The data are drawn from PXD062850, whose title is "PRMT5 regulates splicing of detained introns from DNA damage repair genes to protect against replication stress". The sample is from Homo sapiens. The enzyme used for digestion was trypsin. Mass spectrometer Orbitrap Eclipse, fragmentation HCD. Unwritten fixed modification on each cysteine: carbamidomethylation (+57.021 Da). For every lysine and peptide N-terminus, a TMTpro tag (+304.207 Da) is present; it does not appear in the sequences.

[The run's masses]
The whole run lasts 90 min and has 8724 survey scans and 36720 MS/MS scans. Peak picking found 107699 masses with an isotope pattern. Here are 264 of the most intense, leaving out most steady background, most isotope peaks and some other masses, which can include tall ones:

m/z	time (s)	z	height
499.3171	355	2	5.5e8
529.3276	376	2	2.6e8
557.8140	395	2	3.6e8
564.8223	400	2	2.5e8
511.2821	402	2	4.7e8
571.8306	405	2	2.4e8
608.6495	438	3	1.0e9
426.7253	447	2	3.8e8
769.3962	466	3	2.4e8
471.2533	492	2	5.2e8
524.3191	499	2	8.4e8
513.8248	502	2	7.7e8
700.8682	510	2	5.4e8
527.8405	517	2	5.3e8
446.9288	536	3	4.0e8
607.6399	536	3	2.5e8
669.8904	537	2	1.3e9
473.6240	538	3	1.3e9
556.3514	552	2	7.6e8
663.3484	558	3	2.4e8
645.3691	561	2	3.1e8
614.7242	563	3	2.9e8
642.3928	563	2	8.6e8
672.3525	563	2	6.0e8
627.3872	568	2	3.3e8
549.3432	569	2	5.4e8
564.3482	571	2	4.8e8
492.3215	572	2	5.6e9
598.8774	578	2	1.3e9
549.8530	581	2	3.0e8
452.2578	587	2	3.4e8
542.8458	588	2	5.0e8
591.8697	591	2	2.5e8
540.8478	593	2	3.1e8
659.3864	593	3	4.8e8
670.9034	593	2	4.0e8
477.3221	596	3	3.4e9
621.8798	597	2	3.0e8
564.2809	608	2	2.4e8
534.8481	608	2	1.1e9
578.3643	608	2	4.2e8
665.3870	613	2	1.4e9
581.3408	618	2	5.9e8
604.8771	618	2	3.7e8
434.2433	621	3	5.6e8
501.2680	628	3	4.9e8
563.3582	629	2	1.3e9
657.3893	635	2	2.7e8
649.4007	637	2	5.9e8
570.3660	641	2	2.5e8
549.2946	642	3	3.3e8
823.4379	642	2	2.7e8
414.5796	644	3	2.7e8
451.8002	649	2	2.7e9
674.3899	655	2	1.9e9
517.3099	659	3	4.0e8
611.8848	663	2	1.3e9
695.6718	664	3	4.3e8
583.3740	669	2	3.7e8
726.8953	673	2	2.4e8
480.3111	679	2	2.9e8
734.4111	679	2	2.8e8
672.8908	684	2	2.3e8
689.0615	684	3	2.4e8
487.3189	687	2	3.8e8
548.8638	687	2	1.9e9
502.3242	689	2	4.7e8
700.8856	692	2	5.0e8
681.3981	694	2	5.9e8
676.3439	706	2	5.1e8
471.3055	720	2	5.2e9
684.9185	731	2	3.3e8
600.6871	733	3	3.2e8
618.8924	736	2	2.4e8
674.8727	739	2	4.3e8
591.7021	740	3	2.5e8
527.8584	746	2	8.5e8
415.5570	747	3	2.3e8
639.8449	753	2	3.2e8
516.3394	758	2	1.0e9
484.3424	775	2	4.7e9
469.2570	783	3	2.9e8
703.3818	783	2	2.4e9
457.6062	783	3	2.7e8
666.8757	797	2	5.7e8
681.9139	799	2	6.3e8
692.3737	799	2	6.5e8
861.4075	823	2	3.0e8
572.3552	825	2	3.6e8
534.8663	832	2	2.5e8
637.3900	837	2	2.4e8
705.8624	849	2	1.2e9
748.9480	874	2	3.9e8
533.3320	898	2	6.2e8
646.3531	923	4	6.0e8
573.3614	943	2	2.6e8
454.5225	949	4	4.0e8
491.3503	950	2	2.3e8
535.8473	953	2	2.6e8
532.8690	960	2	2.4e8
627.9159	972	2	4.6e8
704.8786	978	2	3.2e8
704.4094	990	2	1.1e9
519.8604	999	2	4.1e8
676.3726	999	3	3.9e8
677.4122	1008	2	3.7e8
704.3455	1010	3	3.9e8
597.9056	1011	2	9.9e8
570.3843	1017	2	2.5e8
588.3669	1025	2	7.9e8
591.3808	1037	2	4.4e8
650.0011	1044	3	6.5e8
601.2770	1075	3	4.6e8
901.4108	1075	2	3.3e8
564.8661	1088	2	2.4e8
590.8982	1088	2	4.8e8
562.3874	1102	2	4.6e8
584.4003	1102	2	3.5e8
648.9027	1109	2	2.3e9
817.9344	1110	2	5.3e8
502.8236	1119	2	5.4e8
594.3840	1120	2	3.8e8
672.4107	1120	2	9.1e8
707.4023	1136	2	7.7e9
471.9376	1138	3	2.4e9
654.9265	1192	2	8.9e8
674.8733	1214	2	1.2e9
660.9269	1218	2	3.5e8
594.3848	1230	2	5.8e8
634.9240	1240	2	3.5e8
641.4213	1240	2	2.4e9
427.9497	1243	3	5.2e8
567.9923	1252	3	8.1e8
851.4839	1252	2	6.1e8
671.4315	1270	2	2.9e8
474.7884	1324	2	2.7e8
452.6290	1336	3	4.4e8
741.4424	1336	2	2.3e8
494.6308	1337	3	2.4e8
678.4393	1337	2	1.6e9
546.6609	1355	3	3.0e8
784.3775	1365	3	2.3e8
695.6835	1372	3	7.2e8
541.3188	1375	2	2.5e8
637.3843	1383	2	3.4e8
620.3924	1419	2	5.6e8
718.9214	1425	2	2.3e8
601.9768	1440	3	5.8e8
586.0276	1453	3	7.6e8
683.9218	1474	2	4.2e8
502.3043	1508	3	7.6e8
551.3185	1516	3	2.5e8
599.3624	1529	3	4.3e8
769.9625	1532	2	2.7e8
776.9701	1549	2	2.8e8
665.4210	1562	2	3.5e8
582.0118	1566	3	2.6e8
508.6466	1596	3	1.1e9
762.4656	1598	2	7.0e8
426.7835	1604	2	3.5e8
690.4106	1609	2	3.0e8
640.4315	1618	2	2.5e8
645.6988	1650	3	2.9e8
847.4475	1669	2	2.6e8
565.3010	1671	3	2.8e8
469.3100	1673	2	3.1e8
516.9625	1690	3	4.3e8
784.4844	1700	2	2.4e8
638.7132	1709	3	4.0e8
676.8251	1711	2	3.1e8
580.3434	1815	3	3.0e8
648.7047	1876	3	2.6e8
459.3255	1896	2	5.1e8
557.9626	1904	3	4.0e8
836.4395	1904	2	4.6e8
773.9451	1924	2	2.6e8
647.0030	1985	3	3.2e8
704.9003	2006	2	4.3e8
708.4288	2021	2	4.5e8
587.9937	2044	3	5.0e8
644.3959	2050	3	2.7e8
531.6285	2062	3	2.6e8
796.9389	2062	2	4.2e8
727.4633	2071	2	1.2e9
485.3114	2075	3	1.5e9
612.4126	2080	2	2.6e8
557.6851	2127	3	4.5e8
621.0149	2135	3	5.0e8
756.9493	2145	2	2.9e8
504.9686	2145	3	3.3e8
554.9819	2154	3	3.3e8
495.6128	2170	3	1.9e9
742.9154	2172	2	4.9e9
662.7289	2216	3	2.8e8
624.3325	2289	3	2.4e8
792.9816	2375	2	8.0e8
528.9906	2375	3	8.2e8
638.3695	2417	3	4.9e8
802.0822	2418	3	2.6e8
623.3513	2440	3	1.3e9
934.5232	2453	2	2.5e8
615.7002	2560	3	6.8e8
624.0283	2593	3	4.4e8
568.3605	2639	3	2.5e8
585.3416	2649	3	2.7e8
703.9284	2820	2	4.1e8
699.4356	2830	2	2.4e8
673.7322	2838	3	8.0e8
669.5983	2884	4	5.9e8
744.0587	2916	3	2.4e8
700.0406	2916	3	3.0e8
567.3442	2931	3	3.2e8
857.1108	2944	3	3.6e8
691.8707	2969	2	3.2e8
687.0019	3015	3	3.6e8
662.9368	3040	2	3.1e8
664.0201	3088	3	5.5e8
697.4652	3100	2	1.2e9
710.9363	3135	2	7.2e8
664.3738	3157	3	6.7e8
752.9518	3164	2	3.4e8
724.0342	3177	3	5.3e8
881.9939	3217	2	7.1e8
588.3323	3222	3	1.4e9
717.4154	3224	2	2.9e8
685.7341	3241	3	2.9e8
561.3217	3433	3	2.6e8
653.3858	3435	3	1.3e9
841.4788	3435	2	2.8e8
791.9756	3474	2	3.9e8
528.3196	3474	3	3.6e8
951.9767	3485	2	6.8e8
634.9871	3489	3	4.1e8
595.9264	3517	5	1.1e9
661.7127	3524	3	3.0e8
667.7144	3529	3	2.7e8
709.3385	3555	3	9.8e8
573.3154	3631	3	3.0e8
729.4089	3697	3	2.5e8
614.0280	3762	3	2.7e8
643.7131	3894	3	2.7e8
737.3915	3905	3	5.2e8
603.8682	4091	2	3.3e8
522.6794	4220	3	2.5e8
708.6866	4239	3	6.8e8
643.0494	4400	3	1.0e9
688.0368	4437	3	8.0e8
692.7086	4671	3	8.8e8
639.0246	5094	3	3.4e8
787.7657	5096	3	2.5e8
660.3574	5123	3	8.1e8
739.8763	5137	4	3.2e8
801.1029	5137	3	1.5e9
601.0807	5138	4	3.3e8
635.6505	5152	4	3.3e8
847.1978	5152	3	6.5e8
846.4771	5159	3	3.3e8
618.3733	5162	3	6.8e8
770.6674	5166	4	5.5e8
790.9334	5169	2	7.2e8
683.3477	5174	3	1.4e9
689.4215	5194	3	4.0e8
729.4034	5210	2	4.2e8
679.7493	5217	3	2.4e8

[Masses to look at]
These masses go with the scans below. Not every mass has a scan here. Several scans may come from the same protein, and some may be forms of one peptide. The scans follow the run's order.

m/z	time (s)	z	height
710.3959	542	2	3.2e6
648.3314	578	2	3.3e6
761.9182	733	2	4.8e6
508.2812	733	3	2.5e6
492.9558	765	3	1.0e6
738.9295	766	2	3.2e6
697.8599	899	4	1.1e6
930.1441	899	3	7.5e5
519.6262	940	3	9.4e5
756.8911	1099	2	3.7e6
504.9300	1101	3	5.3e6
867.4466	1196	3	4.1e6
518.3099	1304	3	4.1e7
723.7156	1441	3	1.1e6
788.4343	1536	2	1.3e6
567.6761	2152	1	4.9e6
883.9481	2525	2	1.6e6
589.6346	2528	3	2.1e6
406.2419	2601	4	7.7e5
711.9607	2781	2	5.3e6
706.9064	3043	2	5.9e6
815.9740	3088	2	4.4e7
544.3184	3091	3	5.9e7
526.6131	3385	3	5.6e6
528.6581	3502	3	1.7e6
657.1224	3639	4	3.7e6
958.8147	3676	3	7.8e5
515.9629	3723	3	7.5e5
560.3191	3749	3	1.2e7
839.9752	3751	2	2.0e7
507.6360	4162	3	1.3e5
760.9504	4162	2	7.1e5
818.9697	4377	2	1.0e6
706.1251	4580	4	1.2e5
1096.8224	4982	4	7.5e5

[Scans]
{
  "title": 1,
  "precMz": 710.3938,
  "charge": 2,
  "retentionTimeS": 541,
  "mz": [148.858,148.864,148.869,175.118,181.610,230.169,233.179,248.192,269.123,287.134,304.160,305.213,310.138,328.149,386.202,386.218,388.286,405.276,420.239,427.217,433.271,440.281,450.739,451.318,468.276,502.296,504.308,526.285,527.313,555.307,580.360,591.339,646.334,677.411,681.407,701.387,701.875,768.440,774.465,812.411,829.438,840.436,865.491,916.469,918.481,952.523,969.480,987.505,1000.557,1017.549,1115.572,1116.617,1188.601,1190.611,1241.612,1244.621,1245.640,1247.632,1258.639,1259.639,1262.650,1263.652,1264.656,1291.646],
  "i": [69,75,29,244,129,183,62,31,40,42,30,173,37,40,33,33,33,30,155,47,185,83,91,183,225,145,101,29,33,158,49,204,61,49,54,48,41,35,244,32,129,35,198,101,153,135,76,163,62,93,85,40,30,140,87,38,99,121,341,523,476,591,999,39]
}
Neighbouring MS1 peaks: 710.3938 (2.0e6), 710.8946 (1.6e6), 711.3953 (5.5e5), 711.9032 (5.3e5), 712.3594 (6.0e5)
Ion assignments: y1 (175.118); y2 (304.160); y4 (502.296); y7 (829.438); y8 (916.469); y9 (987.505); b1 (433.271); b2 (504.308); b3 (591.339); b6 (918.481); b7 (1017.549); b8 (1116.617); y2-NH3 (287.134); y3-NH3 (386.202); y7-NH3 (812.411); a1 (405.276); precursor-H2O++ (701.387); precursor-NH3++ (701.875); internal-PTE-H2O (310.138); internal-PTE (328.149); internal-PTEV (427.217); internal-PTEVV (526.285); cleaved tag (305.213)
Potential peptides:
1. QASPTEVVER [0.90]
From: Pumilio homolog 2 (PUM2, Q8TB72)

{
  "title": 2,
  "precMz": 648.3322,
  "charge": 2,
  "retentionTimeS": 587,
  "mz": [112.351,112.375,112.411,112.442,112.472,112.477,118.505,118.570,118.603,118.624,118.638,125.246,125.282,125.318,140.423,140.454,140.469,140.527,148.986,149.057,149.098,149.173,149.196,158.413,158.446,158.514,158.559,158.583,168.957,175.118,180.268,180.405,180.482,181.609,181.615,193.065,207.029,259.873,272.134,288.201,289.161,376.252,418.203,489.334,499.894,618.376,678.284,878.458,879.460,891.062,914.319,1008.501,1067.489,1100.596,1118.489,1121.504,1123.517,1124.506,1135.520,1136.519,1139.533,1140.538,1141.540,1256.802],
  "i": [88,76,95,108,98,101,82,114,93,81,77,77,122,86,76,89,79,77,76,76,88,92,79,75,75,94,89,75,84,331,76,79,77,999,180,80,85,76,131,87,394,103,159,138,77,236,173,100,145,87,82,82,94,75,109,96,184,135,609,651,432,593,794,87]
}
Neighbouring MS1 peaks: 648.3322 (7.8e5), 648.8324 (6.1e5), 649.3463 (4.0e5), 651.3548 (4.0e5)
Ion assignments: y1 (175.118); y2 (289.161); y3 (418.203); y5 (678.284); b1 (376.252); b2 (489.334); b3 (618.376); b5 (878.458); y2-NH3 (272.134)
Potential peptides:
1. AIEMEENR [0.99]
From: HAUS augmin-like complex subunit 6 (HAUS6, Q7Z4H7)

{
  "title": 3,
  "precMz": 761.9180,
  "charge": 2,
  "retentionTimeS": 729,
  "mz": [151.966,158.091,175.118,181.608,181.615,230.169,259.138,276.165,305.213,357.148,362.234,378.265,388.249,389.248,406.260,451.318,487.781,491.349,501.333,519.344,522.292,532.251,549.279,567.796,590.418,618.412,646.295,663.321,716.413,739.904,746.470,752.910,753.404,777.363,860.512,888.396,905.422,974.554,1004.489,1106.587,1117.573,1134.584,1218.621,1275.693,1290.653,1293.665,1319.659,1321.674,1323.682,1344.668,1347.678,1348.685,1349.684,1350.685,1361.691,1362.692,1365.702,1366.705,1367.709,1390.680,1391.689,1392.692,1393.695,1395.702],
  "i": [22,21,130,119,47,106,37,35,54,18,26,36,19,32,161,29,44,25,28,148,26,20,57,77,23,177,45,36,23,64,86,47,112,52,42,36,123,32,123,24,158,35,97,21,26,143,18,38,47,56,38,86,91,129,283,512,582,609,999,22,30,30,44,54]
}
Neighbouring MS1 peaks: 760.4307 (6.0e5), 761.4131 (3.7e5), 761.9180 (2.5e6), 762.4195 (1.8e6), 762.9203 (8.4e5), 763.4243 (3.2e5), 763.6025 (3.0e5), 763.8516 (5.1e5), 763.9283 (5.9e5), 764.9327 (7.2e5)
Ion assignments: y1 (175.118); y2 (276.165); y3 (389.248); y4 (549.279); y5 (663.321); y6 (777.363); y7 (905.422); y8 (1004.489); y9 (1117.573); b1 (406.260); b2 (519.344); b3 (618.412); b4 (746.470); b5 (860.512); b6 (974.554); b7 (1134.584); y1-NH3 (158.091); y2-NH3 (259.138); y4-NH3 (532.251); y5-NH3 (646.295); y7-NH3 (888.396); b2-H2O (501.333); a1 (378.265); a2 (491.349); a3 (590.418); a7 (1106.587); precursor-H2O++ (752.910); precursor-NH3++ (753.404); internal-QNN (357.148); cleaved tag (305.213)
Potential peptides:
1. TLVQNNCLTR [0.99]
From: SWI/SNF complex subunit SMARCC1 (SMARCC1, Q92922)

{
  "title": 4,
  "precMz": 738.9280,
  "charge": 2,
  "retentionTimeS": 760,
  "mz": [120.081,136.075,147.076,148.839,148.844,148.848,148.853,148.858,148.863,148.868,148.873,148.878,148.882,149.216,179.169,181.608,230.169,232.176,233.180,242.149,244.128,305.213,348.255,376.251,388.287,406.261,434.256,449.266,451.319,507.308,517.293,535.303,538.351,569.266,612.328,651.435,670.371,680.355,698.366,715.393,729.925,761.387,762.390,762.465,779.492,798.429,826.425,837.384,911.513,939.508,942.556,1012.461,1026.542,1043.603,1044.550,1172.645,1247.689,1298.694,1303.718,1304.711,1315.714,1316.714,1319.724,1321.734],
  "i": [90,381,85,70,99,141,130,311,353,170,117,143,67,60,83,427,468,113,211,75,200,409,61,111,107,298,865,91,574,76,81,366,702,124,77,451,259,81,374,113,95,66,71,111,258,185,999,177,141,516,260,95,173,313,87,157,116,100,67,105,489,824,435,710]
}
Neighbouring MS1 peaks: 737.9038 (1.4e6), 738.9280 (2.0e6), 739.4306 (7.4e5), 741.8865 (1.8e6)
Ion assignments: y1 (451.319); y2 (538.351); y3 (651.435); y4 (779.492); y5 (942.556); y6 (1043.603); b1 (434.256); b2 (535.303); b3 (698.366); b4 (826.425); b5 (939.508); b6 (1026.542); y4-NH3 (762.465); b2-H2O (517.293); b3-H2O (680.355); a1 (406.261); a2 (507.308); a3 (670.371); a4 (798.429); a5 (911.513); precursor-H2O++ (729.925); internal-QL (242.149); immonium Y (136.075); cleaved tag (305.213)
Potential peptides:
1. ETYQLSK [0.99]
From: WD repeat and coiled-coil-containing protein (WDCP, Q9H6R7)

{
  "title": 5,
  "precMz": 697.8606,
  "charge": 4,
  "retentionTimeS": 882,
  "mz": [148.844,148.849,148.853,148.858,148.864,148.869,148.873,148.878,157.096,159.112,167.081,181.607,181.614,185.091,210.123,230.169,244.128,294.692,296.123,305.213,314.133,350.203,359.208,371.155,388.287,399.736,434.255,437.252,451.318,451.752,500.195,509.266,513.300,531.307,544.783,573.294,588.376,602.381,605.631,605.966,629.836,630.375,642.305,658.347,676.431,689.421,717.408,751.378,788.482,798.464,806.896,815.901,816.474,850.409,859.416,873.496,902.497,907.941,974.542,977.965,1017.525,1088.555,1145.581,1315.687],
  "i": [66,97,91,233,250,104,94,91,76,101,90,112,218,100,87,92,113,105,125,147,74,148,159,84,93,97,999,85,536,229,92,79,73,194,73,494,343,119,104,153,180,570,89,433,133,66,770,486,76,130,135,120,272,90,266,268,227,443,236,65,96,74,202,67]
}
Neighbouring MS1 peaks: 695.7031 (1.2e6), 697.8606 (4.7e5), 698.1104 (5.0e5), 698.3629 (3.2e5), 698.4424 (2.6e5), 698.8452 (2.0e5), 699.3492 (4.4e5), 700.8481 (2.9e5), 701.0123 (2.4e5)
Ion assignments: y1 (451.318); y2 (588.376); y2++ (294.692); y3++ (359.208); y5 (902.497); y5++ (451.752); y6 (1017.525); y6++ (509.266); y7 (1088.555); y7++ (544.783); y8 (1145.581); y8++ (573.294); y9++ (629.836); y10 (1315.687); y10++ (658.347); y12++ (751.378); y13++ (815.901); y14++ (859.416); y15++ (907.941); y15+++ (605.631); b1 (434.255); b2 (531.307); b3 (630.375); b4 (717.408); b5 (816.474); b6 (873.496); b7 (974.542); y13-H2O++ (806.896); y14-H2O++ (850.409); y17-H2O++ (977.965); b2-H2O (513.300); b5-H2O (798.464); a3 (602.381); a5 (788.482); internal-VG (157.096); internal-PS-H2O (167.081); internal-PS (185.091); internal-SVG (244.128); internal-PSE-H2O (296.123); internal-PSE (314.133); internal-PSEG (371.155); internal-PSEGE (500.195); cleaved tag (305.213); y15+++ isotope (605.966)
Potential peptides:
1. EPVSVGTPSEGEGLGADGQEHK [0.99]
From: SURP and G-patch domain-containing protein 2 (SUGP2, Q8IX01)

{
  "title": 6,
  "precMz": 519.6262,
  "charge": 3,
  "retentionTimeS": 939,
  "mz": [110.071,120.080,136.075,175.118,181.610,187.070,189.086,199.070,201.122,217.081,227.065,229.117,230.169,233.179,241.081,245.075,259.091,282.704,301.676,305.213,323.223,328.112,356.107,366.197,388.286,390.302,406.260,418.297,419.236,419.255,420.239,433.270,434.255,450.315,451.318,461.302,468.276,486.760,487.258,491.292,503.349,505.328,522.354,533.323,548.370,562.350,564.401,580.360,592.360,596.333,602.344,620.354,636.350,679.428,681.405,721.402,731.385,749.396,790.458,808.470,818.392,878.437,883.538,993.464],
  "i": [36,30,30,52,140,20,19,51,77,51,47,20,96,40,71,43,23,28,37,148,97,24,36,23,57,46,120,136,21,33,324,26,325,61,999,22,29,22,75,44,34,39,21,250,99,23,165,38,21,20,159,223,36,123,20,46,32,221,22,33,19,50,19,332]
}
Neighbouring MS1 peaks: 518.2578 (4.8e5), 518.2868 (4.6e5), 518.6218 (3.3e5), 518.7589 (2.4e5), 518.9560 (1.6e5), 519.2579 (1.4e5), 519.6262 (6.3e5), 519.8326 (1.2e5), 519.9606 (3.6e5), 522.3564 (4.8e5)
Ion assignments: y1 (451.318); y2 (564.401); y2++ (282.704); y3 (679.428); y4 (808.470); b1 (420.239); b2 (533.323); b3 (620.354); b4 (749.396); b5 (878.437); b6 (993.464); y4-H2O (790.458); b3-H2O (602.344); b4-H2O (731.385); a2 (505.328); a3 (592.360); a4 (721.402); internal-SE-CO (189.086); internal-SE-H2O (199.070); internal-IS (201.122); internal-SE (217.081); internal-ED-H2O (227.065); internal-DI (229.117); internal-EE-H2O (241.081); internal-ED (245.075); internal-EE (259.091); cleaved tag (305.213)
Potential peptides:
1. DISEEDIK [0.99]
From: Peroxisomal ATPase PEX1 (PEX1, O43933)

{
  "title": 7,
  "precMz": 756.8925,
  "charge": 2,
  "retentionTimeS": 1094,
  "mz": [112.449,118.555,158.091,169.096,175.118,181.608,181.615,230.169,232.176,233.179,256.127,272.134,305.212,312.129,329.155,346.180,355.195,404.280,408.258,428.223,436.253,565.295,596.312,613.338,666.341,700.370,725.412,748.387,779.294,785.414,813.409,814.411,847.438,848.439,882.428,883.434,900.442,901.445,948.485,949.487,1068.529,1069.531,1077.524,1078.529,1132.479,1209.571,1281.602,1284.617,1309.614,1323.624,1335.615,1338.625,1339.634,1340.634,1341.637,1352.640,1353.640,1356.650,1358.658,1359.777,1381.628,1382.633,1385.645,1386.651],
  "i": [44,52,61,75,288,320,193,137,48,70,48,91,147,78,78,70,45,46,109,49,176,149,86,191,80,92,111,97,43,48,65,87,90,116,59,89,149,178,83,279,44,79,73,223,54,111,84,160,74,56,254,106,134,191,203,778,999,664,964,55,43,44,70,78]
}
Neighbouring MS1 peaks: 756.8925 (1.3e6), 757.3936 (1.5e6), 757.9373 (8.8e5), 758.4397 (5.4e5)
Ion assignments: y1 (175.118); y3 (346.180); y6 (613.338); y7 (700.370); y8 (847.438); y9 (948.485); y10 (1077.524); b1 (436.253); b2 (565.295); b3 (666.341); b4 (813.409); b5 (900.442); b7 (1068.529); y1-NH3 (158.091); y2-NH3 (272.134); y3-NH3 (329.155); y4-NH3 (428.223); y6-NH3 (596.312); b5-H2O (882.428); a1 (408.258); a4 (785.414); internal-SPA (256.127); internal-SPAV (355.195); cleaved tag (305.212)
Potential peptides:
1. METFSPAVGNR [0.99]
From: HAUS augmin-like complex subunit 6 (HAUS6, Q7Z4H7)

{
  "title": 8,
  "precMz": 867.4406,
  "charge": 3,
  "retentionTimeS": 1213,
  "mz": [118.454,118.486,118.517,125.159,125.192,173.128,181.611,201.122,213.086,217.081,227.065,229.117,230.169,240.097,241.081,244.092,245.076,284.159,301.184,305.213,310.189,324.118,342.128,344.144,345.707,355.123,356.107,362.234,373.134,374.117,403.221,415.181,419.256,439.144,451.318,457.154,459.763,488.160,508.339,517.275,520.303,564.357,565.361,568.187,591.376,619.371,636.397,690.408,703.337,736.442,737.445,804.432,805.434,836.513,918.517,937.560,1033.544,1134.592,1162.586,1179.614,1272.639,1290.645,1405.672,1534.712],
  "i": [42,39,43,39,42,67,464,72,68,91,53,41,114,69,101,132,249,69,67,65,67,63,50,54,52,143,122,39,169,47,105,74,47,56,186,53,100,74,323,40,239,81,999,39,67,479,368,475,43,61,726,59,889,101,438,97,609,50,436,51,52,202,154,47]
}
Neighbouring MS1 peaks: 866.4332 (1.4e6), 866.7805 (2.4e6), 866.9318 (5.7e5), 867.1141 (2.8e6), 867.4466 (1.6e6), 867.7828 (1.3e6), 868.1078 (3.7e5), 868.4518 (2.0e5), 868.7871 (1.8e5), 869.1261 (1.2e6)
Ion assignments: y1 (451.318); y2 (508.339); y3 (565.361); y4 (636.397); y5 (737.445); y6 (836.513); y7 (937.560); b1 (362.234); b2 (419.256); b3 (520.303); b4 (619.371); b5 (690.408); b6 (805.434); b7 (918.517); b8 (1033.544); b9 (1162.586); b10 (1290.645); b11 (1405.672); b12 (1534.712); y4-NH3++ (310.189); b10-H2O (1272.639); a4 (591.376); a9 (1134.592); internal-TV-CO (173.128); internal-TV (201.122); internal-DE-CO (217.081); internal-DE-H2O (227.065); internal-DL (229.117); internal-QD (244.092); internal-DE (245.076); internal-DLD (344.144); internal-DEQ-H2O (355.123); internal-DEE-H2O (356.107); internal-DEQ (373.134); internal-DEE (374.117); internal-ADLD (415.181); internal-DEQD (488.160); cleaved tag (305.213)
Potential peptides:
1. GGTVADLDEQDEETVTAGGK [0.99]
From: SWI/SNF complex subunit SMARCC1 (SMARCC1, Q92922)

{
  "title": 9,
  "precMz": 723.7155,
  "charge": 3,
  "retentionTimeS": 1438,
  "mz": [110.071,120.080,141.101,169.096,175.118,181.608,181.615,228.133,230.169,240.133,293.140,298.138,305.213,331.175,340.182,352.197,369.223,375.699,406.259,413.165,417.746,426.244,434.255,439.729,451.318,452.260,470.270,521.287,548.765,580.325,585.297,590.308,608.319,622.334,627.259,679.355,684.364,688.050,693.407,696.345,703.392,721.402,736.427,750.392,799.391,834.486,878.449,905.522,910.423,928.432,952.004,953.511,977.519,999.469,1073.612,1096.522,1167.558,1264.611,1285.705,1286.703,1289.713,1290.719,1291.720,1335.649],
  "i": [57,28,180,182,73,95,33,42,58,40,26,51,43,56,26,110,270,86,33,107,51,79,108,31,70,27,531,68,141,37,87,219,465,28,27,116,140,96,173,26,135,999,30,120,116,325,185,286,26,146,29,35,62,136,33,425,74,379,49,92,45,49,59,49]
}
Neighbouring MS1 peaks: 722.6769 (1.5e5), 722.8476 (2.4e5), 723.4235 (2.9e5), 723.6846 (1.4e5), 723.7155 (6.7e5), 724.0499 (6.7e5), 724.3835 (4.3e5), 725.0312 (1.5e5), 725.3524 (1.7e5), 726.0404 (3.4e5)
Ion assignments: y1 (175.118); y3 (369.223); y4 (470.270); y5 (585.297); y6 (684.364); y7 (799.391); y8 (928.432); y9 (999.469); y10 (1096.522); y10++ (548.765); y11 (1167.558); y12 (1264.611); y13 (1335.649); b1 (434.255); b2 (521.287); b3 (608.319); b4 (721.402); b5 (834.486); b6 (905.522); b8 (1073.612); y3-NH3 (352.197); y4-H2O (452.260); y8-H2O (910.423); b3-H2O (590.308); b4-H2O (703.392); a1 (406.259); a3 (580.325); a4 (693.407); internal-AP-CO (141.101); internal-AP (169.096); internal-APA (240.133); internal-PAE (298.138); internal-PAED (413.165); internal-PAEDVD (627.259); cleaved tag (305.213)
Potential peptides:
1. ESSIIAPAPAEDVDTPPR [0.99]
From: Histone-lysine N-methyltransferase EZH2 (EZH2, Q15910)

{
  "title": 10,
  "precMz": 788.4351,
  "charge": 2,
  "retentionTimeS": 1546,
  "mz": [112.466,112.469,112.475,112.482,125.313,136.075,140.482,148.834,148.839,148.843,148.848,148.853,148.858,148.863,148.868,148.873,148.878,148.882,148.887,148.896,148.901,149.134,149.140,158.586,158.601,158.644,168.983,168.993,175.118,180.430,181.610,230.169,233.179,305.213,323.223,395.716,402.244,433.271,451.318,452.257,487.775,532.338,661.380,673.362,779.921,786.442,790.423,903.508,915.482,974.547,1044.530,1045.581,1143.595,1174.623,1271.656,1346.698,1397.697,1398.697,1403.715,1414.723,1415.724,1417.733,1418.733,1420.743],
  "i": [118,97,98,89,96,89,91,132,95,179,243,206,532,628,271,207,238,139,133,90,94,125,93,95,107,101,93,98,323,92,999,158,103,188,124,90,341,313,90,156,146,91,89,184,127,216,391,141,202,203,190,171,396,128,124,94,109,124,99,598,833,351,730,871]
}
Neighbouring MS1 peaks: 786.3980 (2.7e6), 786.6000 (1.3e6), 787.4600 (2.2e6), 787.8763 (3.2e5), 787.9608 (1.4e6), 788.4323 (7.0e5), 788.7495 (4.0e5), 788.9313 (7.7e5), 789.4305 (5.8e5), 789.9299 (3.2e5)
Ion assignments: y1 (175.118); y3 (402.244); y6 (673.362); y7 (786.442); y8 (915.482); y9 (1044.530); y10 (1143.595); b1 (433.271); b2 (532.338); b3 (661.380); b4 (790.423); b5 (903.508); b6 (974.547); b7 (1045.581); b8 (1174.623); precursor-NH3++ (779.921); cleaved tag (305.213)
Potential peptides:
1. QVEELAAEVQR [0.99]
From: Protein HEXIM2 (HEXIM2, Q96MH2)

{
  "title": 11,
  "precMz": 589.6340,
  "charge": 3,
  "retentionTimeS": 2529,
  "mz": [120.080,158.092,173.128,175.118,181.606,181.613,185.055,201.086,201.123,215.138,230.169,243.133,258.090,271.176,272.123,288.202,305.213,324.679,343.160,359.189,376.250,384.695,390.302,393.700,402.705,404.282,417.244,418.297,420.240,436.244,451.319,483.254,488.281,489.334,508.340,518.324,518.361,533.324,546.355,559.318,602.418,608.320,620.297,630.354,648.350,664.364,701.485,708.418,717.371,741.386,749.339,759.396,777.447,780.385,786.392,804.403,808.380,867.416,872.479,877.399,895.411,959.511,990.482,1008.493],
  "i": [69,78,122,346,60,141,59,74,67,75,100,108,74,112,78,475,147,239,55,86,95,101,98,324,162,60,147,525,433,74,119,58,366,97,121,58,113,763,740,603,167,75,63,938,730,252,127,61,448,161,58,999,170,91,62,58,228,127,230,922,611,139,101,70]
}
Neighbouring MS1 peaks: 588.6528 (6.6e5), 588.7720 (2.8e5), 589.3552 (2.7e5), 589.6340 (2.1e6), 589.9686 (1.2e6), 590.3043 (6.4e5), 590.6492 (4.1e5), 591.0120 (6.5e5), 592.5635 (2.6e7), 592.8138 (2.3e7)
Ion assignments: y1 (175.118); y2 (288.202); y3 (417.244); y4 (488.281); y5 (559.318); y6 (630.354); y7 (759.396); y8 (872.479); y9 (959.511); b1 (420.240); b2 (533.324); b3 (648.350); b4 (808.380); b5 (895.411); b6 (1008.493); y1-NH3 (158.092); y2-NH3 (271.176); y7-H2O (741.386); b5-H2O (877.399); b6-H2O (990.482); a4 (780.385); a5 (867.416); internal-SL-CO (173.128); internal-EA (201.086); internal-SL (201.123); internal-LE-CO (215.138); internal-LE (243.133); internal-EAA (272.123); internal-EAAA (343.160); cleaved tag (305.213)
Potential peptides:
1. DLDCSLEAAAELR [0.99]
From: snRNA-activating protein complex subunit 3 (SNAPC3, Q92966)

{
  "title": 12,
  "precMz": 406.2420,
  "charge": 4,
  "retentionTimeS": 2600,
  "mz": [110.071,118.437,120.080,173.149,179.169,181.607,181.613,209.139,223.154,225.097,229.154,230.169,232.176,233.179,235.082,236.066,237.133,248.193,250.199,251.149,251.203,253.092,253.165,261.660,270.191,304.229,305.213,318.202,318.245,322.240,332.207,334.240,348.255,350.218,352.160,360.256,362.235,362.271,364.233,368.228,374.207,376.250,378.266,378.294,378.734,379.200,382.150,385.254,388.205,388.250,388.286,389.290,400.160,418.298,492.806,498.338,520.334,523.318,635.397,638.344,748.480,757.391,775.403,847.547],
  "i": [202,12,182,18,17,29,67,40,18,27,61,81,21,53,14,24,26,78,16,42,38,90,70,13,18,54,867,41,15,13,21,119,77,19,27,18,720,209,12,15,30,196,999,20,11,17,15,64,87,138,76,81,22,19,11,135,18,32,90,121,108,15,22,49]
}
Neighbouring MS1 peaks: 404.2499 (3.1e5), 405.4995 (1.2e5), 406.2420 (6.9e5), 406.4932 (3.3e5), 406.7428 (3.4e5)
Ion assignments: y2 (229.154); y3 (385.254); y4 (498.338); y5 (635.397); y5++ (318.202); y6 (748.480); y7 (847.547); y8++ (492.806); b1 (376.250); b2 (523.318); b3 (638.344); b4 (775.403); b4++ (388.205); y3-NH3 (368.228); b4-H2O (757.391); b4-H2O++ (379.200); a1 (348.255); internal-HVL (350.218); internal-DHV (352.160); internal-LHL (364.233); internal-FDH (400.160); internal-LHLR (520.334); immonium H (110.071); immonium F (120.080); cleaved tag (305.213)
Potential peptides:
1. AFDHVLHLRPL [0.99]
From: Nucleolar protein 6 (NOL6, Q9H6R4)

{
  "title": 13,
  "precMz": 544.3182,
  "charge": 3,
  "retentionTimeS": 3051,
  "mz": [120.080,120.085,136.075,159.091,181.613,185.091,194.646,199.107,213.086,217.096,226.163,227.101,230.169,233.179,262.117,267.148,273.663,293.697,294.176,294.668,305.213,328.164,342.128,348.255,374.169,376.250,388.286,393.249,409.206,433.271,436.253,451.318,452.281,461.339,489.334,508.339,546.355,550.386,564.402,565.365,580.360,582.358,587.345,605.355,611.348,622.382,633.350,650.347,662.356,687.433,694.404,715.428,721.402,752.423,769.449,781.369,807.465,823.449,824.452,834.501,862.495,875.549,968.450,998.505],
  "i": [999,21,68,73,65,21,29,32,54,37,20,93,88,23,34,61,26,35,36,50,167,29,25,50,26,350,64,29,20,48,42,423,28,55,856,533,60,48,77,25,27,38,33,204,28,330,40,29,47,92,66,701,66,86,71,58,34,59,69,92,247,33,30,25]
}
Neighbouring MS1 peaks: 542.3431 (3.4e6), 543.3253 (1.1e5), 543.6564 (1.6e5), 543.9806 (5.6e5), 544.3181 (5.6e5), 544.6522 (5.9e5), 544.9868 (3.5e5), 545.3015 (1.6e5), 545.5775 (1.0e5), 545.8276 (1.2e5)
Ion assignments: y1 (451.318); y1++ (226.163); y2 (508.339); y3 (622.382); y4 (769.449); b1 (376.250); b2 (489.334); b4 (715.428); b5 (862.495); y3-NH3 (605.355); y4-NH3 (752.423); a1 (348.255); a2 (461.339); a4 (687.433); a5 (834.501); internal-PE-CO (199.107); internal-PE (227.101); internal-FN (262.117); internal-PEF (374.169); immonium F (120.080); cleaved tag (305.213)
Potential peptides:
1. ALPEFFNGK [0.99]
From: SWI/SNF complex subunit SMARCC1 (SMARCC1, Q92922) (or a close relative)

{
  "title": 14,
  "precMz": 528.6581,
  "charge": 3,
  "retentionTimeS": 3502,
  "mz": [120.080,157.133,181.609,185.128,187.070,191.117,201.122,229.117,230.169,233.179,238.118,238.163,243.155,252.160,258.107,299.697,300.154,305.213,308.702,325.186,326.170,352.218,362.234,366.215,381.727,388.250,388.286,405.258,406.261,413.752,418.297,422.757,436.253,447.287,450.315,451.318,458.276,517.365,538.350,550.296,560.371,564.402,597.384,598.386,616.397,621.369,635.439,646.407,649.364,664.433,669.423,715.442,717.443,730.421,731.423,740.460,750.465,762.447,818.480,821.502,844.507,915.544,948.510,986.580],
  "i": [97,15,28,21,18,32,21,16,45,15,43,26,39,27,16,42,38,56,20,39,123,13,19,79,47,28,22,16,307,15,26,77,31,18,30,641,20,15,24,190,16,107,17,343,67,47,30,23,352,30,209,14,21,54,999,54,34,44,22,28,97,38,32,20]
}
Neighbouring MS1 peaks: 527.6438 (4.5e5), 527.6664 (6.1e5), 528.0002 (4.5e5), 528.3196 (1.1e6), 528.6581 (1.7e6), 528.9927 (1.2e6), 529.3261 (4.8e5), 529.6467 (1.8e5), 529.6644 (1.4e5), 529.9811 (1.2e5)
Ion assignments: y1 (451.318); y2 (598.386); y2++ (299.697); y3 (669.423); y4 (740.460); b1 (406.261); b3 (616.397); b4 (731.423); b5 (844.507); b6 (915.544); b7 (986.580); internal-LA-CO (157.133); internal-LA (185.128); internal-LD-CO (201.122); internal-LD (229.117); internal-DLA (300.154); internal-PLD (326.170); immonium F (120.080); cleaved tag (305.213)
Potential peptides:
1. TPLDLAAFK [0.99]
From: Serine/threonine-protein phosphatase 6 regulatory ankyrin repeat subunit A (ANKRD28, O15084)

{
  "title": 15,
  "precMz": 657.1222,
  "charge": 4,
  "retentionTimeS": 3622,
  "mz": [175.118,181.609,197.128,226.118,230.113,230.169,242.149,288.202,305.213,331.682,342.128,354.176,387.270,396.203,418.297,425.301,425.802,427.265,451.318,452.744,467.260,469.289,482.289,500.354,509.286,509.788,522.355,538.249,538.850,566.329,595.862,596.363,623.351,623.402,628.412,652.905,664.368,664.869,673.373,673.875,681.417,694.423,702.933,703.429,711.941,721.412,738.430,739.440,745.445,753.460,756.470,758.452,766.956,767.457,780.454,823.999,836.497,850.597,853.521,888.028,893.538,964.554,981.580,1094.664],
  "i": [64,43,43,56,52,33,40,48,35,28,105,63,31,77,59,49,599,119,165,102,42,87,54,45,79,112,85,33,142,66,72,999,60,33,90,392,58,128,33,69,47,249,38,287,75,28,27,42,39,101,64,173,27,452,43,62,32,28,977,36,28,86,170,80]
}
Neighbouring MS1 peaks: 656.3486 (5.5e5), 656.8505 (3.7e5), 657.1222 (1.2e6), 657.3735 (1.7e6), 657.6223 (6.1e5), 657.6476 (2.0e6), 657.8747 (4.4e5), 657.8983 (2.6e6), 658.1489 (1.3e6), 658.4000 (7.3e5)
Ion assignments: y1 (451.318); y2 (522.355); y3 (623.402); y4 (738.430); b3++ (331.682); b4++ (396.203); b5++ (452.744); b6++ (509.286); b9++ (673.373); b9-H2O++ (664.368); cleaved tag (305.213)
Potential peptides:
1. YGHELLINTLITSGADTAK [0.90]
From: Serine/threonine-protein phosphatase 6 regulatory ankyrin repeat subunit A (ANKRD28, O15084) (or a close relative)

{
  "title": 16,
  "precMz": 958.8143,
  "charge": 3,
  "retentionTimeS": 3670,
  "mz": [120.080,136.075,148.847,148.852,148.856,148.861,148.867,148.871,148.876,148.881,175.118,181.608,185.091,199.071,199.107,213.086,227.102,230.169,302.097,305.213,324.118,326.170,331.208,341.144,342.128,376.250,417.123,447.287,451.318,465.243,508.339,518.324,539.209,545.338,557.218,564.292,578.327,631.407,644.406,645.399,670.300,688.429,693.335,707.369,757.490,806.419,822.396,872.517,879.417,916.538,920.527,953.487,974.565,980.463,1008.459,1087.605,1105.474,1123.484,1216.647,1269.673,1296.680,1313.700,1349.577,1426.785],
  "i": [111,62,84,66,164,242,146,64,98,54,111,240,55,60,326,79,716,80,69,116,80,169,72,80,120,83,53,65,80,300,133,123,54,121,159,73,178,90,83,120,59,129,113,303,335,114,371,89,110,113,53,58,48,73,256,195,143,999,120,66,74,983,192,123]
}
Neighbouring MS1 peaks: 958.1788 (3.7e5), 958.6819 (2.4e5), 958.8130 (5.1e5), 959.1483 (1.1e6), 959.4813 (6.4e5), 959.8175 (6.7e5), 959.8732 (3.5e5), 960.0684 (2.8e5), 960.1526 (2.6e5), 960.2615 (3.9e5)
Ion assignments: y1 (175.118); y3 (331.208); y5 (545.338); y6 (644.406); y7 (757.490); y8 (872.517); y10 (1087.605); y11 (1216.647); y12 (1313.700); y13 (1426.785); b1 (465.243); b2 (578.327); b3 (707.369); b4 (822.396); b5 (879.417); b6 (1008.459); b7 (1123.484); b9 (1349.577); y12-NH3 (1296.680); b7-H2O (1105.474); a6 (980.463); internal-DP-CO (185.091); internal-PE-CO (199.107); internal-DP (213.086); internal-PE (227.102); internal-EDG (302.097); internal-EDP-H2O (324.118); internal-PEV (326.170); internal-PEN (341.144); internal-EDP (342.128); internal-DGED (417.123); internal-PENTD (557.218); internal-PENTDL (670.300); cleaved tag (305.213)
Potential peptides:
1. CLEDGEDPEVIPENTDLVTLGVR [0.99]
From: snRNA-activating protein complex subunit 3 (SNAPC3, Q92966)

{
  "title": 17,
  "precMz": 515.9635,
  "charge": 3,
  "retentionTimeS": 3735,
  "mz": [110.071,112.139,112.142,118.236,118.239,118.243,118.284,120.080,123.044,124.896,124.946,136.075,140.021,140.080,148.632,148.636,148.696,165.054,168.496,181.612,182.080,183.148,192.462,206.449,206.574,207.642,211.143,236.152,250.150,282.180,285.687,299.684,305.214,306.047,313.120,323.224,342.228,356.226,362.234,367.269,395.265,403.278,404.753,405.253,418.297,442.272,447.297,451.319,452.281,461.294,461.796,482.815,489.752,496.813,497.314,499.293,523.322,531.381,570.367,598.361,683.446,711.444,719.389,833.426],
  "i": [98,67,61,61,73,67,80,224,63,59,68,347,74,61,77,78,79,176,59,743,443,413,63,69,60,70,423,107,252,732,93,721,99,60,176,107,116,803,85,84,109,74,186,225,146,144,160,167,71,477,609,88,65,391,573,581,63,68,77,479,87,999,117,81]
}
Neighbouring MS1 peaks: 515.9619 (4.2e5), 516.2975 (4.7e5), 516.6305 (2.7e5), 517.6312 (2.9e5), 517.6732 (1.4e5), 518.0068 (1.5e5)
Ion assignments: y1 (182.080); y2 (313.120); b1 (362.234); b2 (499.293); b2++ (250.150); b3 (598.361); b3++ (299.684); b4 (711.444); b4++ (356.226); b5++ (404.753); b6++ (461.294); b7++ (496.813); a3 (570.367); a4 (683.446); internal-LP-CO (183.148); internal-LP (211.143); internal-PLA (282.180); internal-LPLA (395.265); internal-PLALQ (523.322); immonium H (110.071); immonium Y (136.075); cleaved tag (305.214)
Potential peptides:
1. GHVLPLALQMY [0.99]
From: Pumilio homolog 2 (PUM2, Q8TB72)

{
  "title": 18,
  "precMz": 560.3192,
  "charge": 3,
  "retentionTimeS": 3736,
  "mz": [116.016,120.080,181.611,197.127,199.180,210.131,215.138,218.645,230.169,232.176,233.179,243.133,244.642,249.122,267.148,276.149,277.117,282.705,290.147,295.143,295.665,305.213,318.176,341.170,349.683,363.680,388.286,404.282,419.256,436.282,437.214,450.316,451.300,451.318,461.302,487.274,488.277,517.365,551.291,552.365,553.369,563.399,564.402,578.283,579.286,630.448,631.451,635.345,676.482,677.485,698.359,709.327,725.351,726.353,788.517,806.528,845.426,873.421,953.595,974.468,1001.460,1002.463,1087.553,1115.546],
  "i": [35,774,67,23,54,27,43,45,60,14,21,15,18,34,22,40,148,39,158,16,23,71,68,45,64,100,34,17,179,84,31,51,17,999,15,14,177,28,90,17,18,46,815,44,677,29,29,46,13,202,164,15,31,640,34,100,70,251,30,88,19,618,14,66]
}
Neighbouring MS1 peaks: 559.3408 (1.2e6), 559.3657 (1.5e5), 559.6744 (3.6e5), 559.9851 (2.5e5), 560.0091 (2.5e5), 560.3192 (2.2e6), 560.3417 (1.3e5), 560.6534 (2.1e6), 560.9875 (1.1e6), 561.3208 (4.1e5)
Ion assignments: y1 (451.318); y2 (564.402); y2++ (282.705); y3 (677.485); y4 (806.528); y5 (953.595); b1 (419.256); b2 (579.286); b3 (726.353); b4 (873.421); b5 (1002.463); b6 (1115.546); y4-H2O (788.517); b3-NH3 (709.327); a2 (551.291); a3 (698.359); a4 (845.426); a5 (974.468); a6 (1087.553); internal-EI-CO (215.138); internal-EI (243.133); internal-FE-CO (249.122); internal-FF-CO (267.148); internal-FE (277.117); internal-FF (295.143); immonium F (120.080); cleaved tag (305.213)
Potential peptides:
1. NCFFEIIK [0.99]
From: SURP and G-patch domain-containing protein 2 (SUGP2, Q8IX01)

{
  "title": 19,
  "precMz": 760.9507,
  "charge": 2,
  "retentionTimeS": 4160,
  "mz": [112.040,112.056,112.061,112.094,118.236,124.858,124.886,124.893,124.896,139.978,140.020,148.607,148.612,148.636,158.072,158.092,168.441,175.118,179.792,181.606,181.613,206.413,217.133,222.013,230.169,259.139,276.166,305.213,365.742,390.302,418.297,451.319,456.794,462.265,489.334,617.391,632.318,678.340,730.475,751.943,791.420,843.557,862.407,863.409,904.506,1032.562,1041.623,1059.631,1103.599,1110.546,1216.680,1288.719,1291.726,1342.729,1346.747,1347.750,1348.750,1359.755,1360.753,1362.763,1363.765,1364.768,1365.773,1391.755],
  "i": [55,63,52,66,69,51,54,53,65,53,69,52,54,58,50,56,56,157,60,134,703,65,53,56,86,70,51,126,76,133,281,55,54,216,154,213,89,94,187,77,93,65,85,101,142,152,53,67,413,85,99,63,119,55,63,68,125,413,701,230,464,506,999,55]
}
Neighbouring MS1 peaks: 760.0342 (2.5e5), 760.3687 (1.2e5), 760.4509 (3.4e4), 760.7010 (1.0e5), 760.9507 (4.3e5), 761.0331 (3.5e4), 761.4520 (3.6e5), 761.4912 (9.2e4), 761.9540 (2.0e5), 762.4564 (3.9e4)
Ion assignments: y1 (175.118); y2 (276.166); y4 (462.265); y6 (678.340); y7 (791.420); y8 (904.506); y9 (1032.562); y10 (1103.599); b1 (418.297); b2 (489.334); b3 (617.391); b4 (730.475); b5 (843.557); b7 (1059.631); y1-NH3 (158.092); y2-NH3 (259.139); b7-H2O (1041.623); a1 (390.302); precursor-H2O++ (751.943); cleaved tag (305.213)
Potential peptides:
1. LAQLLSEVSTR [0.99]
From: UPF0606 protein KIAA1549 (KIAA1549, Q9HCM3)

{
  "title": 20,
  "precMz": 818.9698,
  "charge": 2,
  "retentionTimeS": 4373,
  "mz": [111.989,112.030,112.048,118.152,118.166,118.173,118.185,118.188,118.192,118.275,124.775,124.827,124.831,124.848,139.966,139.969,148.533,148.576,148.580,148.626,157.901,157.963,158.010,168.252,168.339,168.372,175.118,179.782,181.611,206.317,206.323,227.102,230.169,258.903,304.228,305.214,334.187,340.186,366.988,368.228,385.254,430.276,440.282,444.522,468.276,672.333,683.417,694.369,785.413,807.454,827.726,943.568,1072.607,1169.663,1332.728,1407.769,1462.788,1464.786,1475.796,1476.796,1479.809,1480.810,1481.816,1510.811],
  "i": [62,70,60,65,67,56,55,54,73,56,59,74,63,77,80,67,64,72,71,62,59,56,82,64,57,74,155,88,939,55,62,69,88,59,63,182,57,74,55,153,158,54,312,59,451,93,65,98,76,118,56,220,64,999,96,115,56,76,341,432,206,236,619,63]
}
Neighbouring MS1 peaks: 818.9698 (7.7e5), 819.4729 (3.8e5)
Ion assignments: y1 (175.118); y3 (385.254); y6 (683.417); y8 (943.568); y9 (1072.607); y10 (1169.663); b1 (468.276); b3 (694.369); b4 (807.454); y3-NH3 (368.228); a1 (440.282); internal-PEL (340.186); internal-PELFAN (672.333); cleaved tag (305.214)
Potential peptides:
1. YPELFANLPIR [0.99]
From: Peroxisomal ATPase PEX1 (PEX1, O43933)

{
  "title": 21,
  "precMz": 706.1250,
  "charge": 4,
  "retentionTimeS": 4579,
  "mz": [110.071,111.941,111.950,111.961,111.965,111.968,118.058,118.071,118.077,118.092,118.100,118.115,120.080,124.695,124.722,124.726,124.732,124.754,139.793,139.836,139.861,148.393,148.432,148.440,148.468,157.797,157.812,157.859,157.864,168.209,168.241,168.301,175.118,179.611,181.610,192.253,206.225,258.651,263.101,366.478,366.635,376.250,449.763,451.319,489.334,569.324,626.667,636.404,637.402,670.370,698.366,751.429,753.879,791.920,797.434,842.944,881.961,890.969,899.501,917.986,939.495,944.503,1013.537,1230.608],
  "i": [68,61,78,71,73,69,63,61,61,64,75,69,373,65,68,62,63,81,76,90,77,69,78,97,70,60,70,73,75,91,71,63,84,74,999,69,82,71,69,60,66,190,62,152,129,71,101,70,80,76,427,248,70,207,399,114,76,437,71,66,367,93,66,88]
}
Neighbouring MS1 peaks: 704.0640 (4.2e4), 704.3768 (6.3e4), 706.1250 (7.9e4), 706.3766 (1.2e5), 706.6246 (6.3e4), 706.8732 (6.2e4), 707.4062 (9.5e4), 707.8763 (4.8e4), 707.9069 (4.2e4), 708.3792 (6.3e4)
Ion assignments: y1 (175.118); y10 (1230.608); y13++ (791.920); y15++ (890.969); y16++ (939.495); y16+++ (626.667); b2 (569.324); b3 (698.366); b4 (797.434); b5 (944.503); y15-H2O++ (881.961); a3 (670.370); immonium F (120.080)
Potential peptides:
1. YTEVFPPTPVRPAFSFYETLR [0.90]
From: Nucleolar protein 6 (NOL6, Q9H6R4)

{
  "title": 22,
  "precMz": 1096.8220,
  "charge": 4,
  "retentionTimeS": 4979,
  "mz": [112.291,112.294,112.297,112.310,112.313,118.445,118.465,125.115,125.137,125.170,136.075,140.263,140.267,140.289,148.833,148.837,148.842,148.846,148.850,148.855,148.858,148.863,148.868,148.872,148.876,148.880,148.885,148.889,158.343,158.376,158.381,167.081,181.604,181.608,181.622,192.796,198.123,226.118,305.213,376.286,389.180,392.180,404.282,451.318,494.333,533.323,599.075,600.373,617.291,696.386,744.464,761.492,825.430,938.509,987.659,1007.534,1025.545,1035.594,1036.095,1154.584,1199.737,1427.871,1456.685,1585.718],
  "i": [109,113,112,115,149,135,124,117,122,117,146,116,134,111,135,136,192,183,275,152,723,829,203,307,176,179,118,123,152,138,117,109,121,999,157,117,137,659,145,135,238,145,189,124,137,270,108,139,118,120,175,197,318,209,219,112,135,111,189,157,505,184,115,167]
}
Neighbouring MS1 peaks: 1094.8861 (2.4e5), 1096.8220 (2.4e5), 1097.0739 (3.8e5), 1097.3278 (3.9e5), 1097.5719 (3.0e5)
Ion assignments: -
Potential peptides: no confident match

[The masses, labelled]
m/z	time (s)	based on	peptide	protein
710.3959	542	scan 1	QASPTEVVER	PUM2
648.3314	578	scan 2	AIEMEENR	HAUS6
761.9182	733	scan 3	TLVQNNCLTR	SMARCC1
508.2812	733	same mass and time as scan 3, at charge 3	TLVQNNCLTR	SMARCC1
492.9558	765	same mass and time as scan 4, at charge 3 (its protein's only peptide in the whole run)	ETYQLSK	WDCP (rests on one peptide)
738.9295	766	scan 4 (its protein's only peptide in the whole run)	ETYQLSK	WDCP (rests on one peptide)
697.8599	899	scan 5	EPVSVGTPSEGEGLGADGQEHK	SUGP2
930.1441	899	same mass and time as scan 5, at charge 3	EPVSVGTPSEGEGLGADGQEHK	SUGP2
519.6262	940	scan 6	DISEEDIK	PEX1
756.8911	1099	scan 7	METFSPAVGNR	HAUS6
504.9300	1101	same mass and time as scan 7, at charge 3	METFSPAVGNR	HAUS6
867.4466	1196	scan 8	GGTVADLDEQDEETVTAGGK	SMARCC1
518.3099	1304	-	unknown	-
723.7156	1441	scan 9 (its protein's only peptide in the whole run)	ESSIIAPAPAEDVDTPPR	EZH2 (rests on one peptide)
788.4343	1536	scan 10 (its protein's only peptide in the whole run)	QVEELAAEVQR	HEXIM2 (rests on one peptide)
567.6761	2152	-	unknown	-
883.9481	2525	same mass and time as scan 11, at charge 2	DLDCSLEAAAELR	SNAPC3
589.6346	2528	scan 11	DLDCSLEAAAELR	SNAPC3
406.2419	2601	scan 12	AFDHVLHLRPL	NOL6
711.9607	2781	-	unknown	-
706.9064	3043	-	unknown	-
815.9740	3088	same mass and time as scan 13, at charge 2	ALPEFFNGK	SMARCC1 (or a close relative)
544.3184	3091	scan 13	ALPEFFNGK	SMARCC1 (or a close relative)
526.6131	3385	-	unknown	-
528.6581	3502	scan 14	TPLDLAAFK	ANKRD28
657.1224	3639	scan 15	YGHELLINTLITSGADTAK	ANKRD28 (or a close relative)
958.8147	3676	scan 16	CLEDGEDPEVIPENTDLVTLGVR	SNAPC3
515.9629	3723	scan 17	GHVLPLALQMY	PUM2
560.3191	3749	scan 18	NCFFEIIK	SUGP2
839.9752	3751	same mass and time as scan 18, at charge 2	NCFFEIIK	SUGP2
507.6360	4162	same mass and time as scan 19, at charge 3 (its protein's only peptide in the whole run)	LAQLLSEVSTR	KIAA1549 (rests on one peptide)
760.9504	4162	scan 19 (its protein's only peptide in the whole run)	LAQLLSEVSTR	KIAA1549 (rests on one peptide)
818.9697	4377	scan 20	YPELFANLPIR	PEX1
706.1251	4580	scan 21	YTEVFPPTPVRPAFSFYETLR	NOL6
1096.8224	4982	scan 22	unknown	-

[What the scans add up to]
- Scans 1 and 17: 2 peptides of Pumilio homolog 2 (PUM2, Q8TB72). These scans cover residues 180-189 and 801-811 of its 1066 residues.
- Scans 2 and 7: 2 peptides of HAUS augmin-like complex subunit 6 (HAUS6, Q7Z4H7). These scans cover residues 599-606 and 711-721 of its 955 residues.
- Scans 3, 8 and 13: 3 peptides of SWI/SNF complex subunit SMARCC1 (SMARCC1, Q92922). These scans cover residues 158-167, 402-421 and 470-478 of its 1105 residues. 1 of the peptides could also come from a close relative.
- Scans 5 and 18: 2 peptides of SURP and G-patch domain-containing protein 2 (SUGP2, Q8IX01). These scans cover residues 416-423 and 1039-1060 of its 1082 residues.
- Scans 6 and 20: 2 peptides of Peroxisomal ATPase PEX1 (PEX1, O43933). These scans cover residues 456-463 and 862-872 of its 1283 residues.
- Scans 11 and 16: 2 peptides of snRNA-activating protein complex subunit 3 (SNAPC3, Q92966). These scans cover residues 89-101 and 111-133 of its 411 residues.
- Scans 12 and 21: 2 peptides of Nucleolar protein 6 (NOL6, Q9H6R4). These scans cover residues 469-479 and 695-715 of its 1146 residues.
- Scans 14 and 15: 2 peptides of Serine/threonine-protein phosphatase 6 regulatory ankyrin repeat subunit A (ANKRD28, O15084). These scans cover residues 349-367 and 585-593 of its 1053 residues. 1 of the peptides could also come from a close relative.